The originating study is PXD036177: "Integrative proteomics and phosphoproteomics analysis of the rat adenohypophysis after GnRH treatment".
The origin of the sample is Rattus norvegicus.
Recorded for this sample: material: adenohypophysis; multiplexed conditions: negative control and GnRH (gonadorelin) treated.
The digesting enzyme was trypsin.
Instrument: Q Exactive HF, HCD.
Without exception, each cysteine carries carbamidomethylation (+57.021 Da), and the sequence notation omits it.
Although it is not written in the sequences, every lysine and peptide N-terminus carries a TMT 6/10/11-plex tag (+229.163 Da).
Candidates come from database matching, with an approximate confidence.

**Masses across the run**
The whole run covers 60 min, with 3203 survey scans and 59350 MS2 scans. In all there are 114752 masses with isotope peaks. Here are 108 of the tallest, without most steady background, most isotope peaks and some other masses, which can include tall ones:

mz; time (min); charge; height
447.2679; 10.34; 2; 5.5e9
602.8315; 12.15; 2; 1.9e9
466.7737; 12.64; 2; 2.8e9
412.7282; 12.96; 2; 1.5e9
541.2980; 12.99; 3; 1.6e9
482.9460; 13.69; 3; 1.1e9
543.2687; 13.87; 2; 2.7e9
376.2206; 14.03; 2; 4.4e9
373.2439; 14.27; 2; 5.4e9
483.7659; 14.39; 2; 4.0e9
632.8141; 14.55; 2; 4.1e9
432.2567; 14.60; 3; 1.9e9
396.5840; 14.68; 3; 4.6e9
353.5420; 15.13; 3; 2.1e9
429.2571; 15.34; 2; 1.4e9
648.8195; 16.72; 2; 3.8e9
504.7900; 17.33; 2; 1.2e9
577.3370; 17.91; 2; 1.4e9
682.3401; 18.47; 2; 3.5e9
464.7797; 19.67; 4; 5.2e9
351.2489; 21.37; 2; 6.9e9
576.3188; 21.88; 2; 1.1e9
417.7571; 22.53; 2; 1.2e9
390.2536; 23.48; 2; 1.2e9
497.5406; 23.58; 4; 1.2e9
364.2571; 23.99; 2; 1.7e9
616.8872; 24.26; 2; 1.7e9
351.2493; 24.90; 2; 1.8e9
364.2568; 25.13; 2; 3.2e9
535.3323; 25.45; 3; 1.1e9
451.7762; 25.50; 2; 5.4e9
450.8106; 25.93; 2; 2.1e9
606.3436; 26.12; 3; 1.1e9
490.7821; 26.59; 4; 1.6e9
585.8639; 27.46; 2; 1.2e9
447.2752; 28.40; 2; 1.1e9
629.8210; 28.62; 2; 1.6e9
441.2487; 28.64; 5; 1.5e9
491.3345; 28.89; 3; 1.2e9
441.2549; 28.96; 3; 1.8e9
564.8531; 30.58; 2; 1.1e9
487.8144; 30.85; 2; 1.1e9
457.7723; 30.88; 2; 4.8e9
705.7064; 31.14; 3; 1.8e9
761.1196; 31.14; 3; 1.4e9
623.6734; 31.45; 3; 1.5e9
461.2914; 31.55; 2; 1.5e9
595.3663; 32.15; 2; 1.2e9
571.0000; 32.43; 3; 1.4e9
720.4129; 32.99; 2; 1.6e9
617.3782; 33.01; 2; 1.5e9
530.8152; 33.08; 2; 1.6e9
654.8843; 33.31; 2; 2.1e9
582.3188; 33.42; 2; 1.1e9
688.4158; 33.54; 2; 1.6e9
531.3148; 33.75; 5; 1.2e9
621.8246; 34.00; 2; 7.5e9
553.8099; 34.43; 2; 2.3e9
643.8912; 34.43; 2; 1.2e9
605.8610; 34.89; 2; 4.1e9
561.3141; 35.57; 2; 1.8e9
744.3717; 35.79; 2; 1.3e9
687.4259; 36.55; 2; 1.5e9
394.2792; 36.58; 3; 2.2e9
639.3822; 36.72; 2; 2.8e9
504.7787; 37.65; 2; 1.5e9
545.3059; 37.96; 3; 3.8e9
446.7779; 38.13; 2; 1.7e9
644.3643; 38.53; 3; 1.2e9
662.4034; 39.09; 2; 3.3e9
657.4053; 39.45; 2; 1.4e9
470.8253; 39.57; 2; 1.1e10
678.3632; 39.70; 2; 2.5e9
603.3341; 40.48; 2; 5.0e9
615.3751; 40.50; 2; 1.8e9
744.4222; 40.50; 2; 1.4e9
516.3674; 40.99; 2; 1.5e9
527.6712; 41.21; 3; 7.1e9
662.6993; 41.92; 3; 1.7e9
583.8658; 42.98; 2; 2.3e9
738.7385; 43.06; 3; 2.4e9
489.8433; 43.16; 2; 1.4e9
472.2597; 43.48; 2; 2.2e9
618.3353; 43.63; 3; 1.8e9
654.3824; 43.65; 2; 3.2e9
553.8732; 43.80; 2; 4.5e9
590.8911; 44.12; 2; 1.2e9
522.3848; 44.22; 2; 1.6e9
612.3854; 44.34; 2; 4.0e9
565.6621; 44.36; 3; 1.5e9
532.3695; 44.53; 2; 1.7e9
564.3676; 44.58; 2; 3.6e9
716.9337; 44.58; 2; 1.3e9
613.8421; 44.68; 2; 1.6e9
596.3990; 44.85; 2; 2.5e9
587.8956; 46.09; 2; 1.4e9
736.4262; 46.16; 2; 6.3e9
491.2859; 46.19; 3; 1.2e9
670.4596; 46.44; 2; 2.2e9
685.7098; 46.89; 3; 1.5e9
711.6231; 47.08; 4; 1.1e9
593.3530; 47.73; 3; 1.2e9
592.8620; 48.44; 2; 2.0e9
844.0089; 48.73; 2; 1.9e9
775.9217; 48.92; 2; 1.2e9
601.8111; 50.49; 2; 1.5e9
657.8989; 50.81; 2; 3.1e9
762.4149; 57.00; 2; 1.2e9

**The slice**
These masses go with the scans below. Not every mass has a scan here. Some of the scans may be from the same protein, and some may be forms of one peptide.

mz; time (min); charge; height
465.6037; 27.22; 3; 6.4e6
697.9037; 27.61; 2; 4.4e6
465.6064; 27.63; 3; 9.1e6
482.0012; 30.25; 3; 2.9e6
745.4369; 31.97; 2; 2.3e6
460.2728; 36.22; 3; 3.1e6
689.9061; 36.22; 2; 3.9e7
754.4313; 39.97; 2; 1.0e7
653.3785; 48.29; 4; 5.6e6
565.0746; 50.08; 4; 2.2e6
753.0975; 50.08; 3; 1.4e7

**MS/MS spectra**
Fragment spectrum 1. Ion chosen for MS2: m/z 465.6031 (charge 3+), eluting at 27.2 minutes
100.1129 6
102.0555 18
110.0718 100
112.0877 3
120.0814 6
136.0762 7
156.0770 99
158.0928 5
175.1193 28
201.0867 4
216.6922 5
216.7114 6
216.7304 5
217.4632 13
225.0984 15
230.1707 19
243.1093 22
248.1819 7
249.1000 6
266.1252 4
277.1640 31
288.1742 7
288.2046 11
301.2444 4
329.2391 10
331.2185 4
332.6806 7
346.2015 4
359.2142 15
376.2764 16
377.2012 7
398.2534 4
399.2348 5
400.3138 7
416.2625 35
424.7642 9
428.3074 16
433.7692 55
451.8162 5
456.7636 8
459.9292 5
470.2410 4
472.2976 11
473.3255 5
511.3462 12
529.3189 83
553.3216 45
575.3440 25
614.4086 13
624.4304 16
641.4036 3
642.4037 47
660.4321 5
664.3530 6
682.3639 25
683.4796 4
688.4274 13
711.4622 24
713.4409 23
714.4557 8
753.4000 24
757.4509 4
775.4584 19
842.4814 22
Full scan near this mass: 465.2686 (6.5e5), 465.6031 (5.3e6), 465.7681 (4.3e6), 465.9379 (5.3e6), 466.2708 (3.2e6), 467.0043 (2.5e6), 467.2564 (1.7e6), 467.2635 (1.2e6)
Sequence: ELGLAEHQLR (very high)
Fragment assignments: imm(H) = 110.0718, b3 = 529.3189, b4 = 642.4037, y4 = 553.3216, y3 = 416.2625, y4 2+ = 277.1640, y1 = 175.1193, y5 = 682.3639, y6 = 753.4000, b5 = 713.4409, b6 = 842.4814, whole tag = 230.1707, imm(E) = 102.0555, b1 = 359.2142, a4 = 614.4086, b2 = 472.2976, y2 = 288.2046, y6 2+ = 377.2012, y5-H2O 2+ = 332.6806, y5-H2O = 664.3530, y1-NH3 = 158.0928, y3-NH3 = 399.2348, prec-NH3 3+ = 459.9292, y9 3+ = 346.2015, HQ internal = 266.1252, AE internal = 201.0867, y3-H2O = 398.2534, a1 = 331.2185, imm(R-NH3) = 112.0877

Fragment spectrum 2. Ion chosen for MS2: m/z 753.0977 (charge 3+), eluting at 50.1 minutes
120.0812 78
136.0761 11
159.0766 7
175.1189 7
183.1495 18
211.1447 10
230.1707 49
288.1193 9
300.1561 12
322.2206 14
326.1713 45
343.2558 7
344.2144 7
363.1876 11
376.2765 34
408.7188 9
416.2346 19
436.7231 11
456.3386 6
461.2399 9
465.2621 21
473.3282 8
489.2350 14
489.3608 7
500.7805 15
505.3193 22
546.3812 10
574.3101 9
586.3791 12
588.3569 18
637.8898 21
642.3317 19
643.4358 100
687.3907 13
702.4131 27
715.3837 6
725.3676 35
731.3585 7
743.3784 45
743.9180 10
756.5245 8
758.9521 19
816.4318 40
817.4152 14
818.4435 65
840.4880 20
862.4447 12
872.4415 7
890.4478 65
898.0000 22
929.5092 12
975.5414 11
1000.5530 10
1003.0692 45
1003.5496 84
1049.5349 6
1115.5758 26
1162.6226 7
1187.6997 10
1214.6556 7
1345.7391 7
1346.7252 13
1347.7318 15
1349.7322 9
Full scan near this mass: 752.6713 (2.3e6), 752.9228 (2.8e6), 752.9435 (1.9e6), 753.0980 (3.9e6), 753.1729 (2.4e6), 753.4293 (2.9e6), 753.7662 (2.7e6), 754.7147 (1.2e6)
Sequence: SEGALELADVSAELPGLK (very high)
Fragment assignments: y4 = 643.4358, whole tag = 230.1707, b6 = 816.4318, y1 = 376.2765, b9 = 1115.5758, y16-NH3 2+ = 898.0000, y4 2+ = 322.2206, b5 = 687.3907, LAD internal = 300.1561, b7 = 929.5092, b8 = 1000.5530, y3 = 546.3812, SAE internal = 288.1193, b4 = 574.3101, y5 = 756.5245, y2 = 489.3608, b10 = 1214.6556

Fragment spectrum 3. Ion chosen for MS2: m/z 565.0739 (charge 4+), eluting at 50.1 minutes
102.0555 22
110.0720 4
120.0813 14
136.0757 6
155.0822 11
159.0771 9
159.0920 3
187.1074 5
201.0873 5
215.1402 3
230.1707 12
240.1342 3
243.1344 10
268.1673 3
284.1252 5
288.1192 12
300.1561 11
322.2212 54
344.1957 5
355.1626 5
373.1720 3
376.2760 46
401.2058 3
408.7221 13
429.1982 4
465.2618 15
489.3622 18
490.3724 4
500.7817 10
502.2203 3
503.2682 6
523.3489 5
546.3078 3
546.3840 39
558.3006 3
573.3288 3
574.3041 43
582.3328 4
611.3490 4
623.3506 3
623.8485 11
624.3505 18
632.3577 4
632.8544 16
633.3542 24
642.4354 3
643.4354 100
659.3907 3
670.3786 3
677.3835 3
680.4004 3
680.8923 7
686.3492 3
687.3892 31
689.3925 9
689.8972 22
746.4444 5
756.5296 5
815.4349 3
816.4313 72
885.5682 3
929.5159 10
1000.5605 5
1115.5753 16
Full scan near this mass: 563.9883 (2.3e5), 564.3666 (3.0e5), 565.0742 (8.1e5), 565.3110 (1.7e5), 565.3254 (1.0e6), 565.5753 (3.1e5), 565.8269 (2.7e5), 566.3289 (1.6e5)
The same neutral mass as scan 2, at another charge and at about the same time. Shared peaks include that scan's b7, b8, b9, y1, y2, y3, y4 and y4 2+.
Sequence: SEGALELADVSAELPGLK (very high)
Fragment assignments: y4 = 643.4354, b6 = 816.4313, y4 2+ = 322.2212, y1 = 376.2760, b4 = 574.3041, y3 = 546.3840, b5 = 687.3892, imm(E) = 102.0555, y2 = 489.3622, b9 = 1115.5753, whole tag = 230.1707, SAE internal = 288.1192, LAD internal = 300.1561, PG internal = 155.0822, b7 = 929.5159, LE internal = 243.1344, SA internal = 159.0771, b3 = 503.2682, b8 = 1000.5605, AE internal = 201.0873, VS internal = 187.1074, ELAD internal = 429.1982, LE-CO internal = 215.1402, LPG internal = 268.1673, a5 = 659.3907, y6 = 885.5682, SAEL internal = 401.2058, ADVS internal = 373.1720, a4 = 546.3078

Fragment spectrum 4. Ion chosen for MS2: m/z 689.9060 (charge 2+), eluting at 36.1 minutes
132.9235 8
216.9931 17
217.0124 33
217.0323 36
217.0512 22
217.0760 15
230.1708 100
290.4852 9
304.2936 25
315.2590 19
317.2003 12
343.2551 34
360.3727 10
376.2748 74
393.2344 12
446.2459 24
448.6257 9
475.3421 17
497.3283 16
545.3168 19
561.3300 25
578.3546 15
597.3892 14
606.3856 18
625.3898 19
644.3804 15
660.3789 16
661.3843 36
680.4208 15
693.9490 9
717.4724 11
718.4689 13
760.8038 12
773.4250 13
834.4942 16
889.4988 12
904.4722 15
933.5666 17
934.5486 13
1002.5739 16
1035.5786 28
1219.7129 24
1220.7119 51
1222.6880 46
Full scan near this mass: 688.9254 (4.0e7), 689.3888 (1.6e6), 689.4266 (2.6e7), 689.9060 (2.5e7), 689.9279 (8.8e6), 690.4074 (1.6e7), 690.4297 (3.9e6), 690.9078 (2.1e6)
Sequence: SEVVEMVK (very high)
Fragment assignments: whole tag = 230.1708, y1 = 376.2748, b2 = 446.2459, b3 = 545.3168, y3 = 606.3856, y6 = 933.5666, y2 = 475.3421, y5 = 834.4942, b6 = 904.4722, b4 = 644.3804, b5 = 773.4250, b1 = 317.2003

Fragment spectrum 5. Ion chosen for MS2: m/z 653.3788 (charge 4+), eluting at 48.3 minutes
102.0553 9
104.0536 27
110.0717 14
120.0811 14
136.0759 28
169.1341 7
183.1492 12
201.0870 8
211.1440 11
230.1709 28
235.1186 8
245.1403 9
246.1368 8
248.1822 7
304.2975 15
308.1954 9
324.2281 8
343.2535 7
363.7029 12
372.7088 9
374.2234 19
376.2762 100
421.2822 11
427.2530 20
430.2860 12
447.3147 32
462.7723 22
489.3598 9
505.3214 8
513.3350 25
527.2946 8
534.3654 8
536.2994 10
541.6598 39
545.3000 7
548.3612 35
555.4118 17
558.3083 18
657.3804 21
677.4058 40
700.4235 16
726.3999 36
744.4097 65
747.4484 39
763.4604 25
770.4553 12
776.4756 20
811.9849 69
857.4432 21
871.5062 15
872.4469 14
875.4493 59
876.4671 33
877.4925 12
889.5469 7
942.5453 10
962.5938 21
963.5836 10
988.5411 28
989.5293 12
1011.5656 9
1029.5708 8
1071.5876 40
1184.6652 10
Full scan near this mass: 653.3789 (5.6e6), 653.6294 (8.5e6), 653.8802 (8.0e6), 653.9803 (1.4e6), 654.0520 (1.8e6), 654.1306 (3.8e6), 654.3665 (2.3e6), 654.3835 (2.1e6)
Sequence: QEAVSMIPPLLLNVEPHHK (very high)
Fragment assignments: y1 = 376.2762, y12 2+ = 811.9849, b5 = 744.4097, b6 = 875.4493, y7-H2O = 1071.5876, y4 = 747.4484, y12 3+ = 541.6598, b5-H2O = 726.3999, whole tag = 230.1709, b7 = 988.5411, imm(M) = 104.0536, y2 = 513.3350, y11 2+ = 763.4604, b6-H2O = 857.4432, b4 = 657.3804, y4 2+ = 374.2234, b3 = 558.3083, imm(H) = 110.0717, IP-CO internal = 183.1492, IPPL internal = 421.2822, IP internal = 211.1440, y7-H2O 2+ = 536.2994, y8-H2O = 1184.6652, imm(E) = 102.0553, IPP internal = 308.1954, EA internal = 201.0870, PPLLL internal = 534.3654, PLL internal = 324.2281, PH internal = 235.1186, y7 2+ = 545.3000

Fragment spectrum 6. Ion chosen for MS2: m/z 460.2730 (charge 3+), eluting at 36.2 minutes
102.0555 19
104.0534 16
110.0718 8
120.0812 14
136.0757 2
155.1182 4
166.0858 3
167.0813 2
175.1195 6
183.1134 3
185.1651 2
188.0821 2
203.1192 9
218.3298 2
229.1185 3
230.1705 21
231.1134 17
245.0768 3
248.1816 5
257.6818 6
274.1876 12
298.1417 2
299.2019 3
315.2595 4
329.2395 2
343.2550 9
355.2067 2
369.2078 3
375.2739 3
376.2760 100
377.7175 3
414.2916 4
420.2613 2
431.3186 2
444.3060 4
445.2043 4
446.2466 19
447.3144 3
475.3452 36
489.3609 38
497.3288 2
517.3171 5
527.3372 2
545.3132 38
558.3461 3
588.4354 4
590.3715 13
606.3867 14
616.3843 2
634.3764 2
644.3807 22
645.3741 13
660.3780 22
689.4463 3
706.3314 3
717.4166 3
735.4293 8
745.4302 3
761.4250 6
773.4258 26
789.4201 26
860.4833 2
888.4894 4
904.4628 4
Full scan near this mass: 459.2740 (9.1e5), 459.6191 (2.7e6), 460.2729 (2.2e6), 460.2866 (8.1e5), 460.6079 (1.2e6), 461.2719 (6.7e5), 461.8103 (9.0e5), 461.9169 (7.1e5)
The same neutral mass as scan 4, in a different charge state and at about the same time. Shared peaks include scan 4's b2, b3, b4, b5, b6, y1, y2 and y3.
Sequence: SEVVEMVK (very high)
Fragment assignments: y1 = 376.2760, b3 = 545.3132, y2 = 475.3452, b5 = 773.4258, b4 = 644.3807, whole tag = 230.1705, imm(E) = 102.0555, b2 = 446.2466, imm(M) = 104.0534, y3 = 606.3867, y4 = 735.4293, a3 = 517.3171, b6 = 904.4628, y4-H2O = 717.4166, EV internal = 229.1185, a5 = 745.4302, a4 = 616.3843

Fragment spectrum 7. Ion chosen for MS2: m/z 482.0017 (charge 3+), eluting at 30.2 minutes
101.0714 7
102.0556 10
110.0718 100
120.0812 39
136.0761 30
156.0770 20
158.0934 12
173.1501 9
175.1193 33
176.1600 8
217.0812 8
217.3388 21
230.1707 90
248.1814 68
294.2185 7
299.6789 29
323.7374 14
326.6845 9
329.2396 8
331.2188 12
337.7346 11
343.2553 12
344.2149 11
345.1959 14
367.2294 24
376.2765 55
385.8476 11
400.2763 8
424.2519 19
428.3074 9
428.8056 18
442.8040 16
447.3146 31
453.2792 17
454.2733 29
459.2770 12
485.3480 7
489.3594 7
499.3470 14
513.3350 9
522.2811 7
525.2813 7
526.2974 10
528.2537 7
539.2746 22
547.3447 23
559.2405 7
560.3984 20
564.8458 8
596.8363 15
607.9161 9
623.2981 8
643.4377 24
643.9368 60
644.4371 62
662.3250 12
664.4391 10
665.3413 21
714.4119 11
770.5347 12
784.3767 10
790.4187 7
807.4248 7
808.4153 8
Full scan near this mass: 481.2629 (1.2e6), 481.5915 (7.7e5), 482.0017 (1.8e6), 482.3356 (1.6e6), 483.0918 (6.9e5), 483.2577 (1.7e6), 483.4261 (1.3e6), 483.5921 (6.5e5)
Sequence: KSPLLAK (high)
Fragment assignments: whole tag = 230.1707, y1 = 376.2765, y2 = 447.3146, y3 = 560.3984, b4 2+ = 442.8040, b5 2+ = 499.3470, y5 = 770.5347, b2 2+ = 337.7346, b1 2+ = 294.2185

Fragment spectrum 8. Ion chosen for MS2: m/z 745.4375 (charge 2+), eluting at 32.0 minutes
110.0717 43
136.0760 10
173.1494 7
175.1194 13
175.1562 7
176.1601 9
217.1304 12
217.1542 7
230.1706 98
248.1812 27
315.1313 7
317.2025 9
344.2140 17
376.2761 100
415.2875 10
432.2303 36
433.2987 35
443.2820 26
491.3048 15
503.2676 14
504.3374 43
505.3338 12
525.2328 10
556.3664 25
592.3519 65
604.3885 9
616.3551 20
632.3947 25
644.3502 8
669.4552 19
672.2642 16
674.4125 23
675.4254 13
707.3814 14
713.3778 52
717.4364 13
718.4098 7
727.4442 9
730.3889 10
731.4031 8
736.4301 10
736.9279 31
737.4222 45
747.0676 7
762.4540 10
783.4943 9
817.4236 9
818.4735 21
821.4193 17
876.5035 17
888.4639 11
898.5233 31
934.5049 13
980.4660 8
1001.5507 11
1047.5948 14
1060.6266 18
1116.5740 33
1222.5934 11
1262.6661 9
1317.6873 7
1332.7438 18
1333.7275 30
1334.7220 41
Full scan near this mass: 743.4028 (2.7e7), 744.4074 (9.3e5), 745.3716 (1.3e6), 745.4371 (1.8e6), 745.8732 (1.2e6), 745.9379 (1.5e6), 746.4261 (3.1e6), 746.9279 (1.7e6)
Sequence: NVLLNN[+0.9840]SEK (very high)
Fragment assignments: y1 = 376.2761, whole tag = 230.1706, y3 = 592.3519, prec-NH3 2+ = 736.9279, b6 = 898.5233, b2 = 443.2820, b3 = 556.3664, b4 = 669.4552, b1 = 344.2140, y5 = 821.4193, y4 = 707.3814, y7 = 1047.5948, y6 = 934.5049, prec-H2O 2+ = 736.4301, a2 = 415.2875, b5 = 783.4943

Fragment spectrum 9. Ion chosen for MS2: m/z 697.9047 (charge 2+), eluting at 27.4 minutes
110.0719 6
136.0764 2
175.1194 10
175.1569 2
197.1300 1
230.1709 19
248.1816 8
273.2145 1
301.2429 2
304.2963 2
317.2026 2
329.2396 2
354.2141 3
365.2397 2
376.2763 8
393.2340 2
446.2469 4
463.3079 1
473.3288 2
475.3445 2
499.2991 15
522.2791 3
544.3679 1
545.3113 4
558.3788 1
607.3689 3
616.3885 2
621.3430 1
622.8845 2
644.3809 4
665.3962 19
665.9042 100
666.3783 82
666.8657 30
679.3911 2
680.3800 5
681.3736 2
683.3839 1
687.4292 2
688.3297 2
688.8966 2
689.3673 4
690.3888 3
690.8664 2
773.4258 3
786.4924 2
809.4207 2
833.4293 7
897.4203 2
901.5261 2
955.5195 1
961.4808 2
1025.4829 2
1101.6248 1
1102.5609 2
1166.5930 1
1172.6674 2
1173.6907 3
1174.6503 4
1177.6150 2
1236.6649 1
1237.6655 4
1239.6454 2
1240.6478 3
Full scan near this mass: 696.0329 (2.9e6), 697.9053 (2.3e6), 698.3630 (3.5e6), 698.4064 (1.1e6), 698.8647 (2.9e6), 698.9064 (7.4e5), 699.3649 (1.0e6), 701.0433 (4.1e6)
Against scan 4, this peptide measures about 16.00 Da heavier. Shared peaks include that scan's b1, b2, b3, b4, b5, y1 and y2.
Sequence: SEVVEM[+15.9949]VK (high)
Fragment assignments: prec-CH4SO 2+ = 665.9042, whole tag = 230.1709, y1 = 376.2763, b3 = 545.3113, b2 = 446.2469, b4 = 644.3809, b5 = 773.4258, y4-CH4SO = 687.4292, y5-CH4SO = 786.4924, b1 = 317.2026, prec-H2O 2+ = 688.8966, y2 = 475.3445, a4 = 616.3885, y3-CH4SO = 558.3788

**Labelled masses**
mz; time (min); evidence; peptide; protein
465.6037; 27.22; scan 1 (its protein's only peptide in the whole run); ELGLAEHQLR; Ints11 (rests on one peptide)
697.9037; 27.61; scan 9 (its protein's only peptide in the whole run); SEVVEM[+15.9949]VK; Atp8a1 (rests on one peptide)
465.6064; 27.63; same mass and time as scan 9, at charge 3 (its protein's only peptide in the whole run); SEVVEM[+15.9949]VK; Atp8a1 (rests on one peptide)
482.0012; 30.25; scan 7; KSPLLAK; Nsun2
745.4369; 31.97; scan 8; NVLLNN[+0.9840]SEK; Nsun2
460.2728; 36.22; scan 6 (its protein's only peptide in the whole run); SEVVEMVK; Atp8a1 (rests on one peptide)
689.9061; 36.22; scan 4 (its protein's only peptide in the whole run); SEVVEMVK; Atp8a1 (rests on one peptide)
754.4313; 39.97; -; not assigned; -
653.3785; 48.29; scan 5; QEAVSMIPPLLLNVEPHHK; Nsun2
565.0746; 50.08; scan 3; SEGALELADVSAELPGLK; Nsun2
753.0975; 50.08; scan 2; SEGALELADVSAELPGLK; Nsun2

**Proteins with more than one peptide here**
- Scans 2, 3, 5, 7 and 8: 4 peptides of tRNA (cytosine(34)-C(5))-methyltransferase (Nsun2, D4A3S8). These scans cover residues 163-169, 186-204, 364-381 and 593-601 of its 782 residues.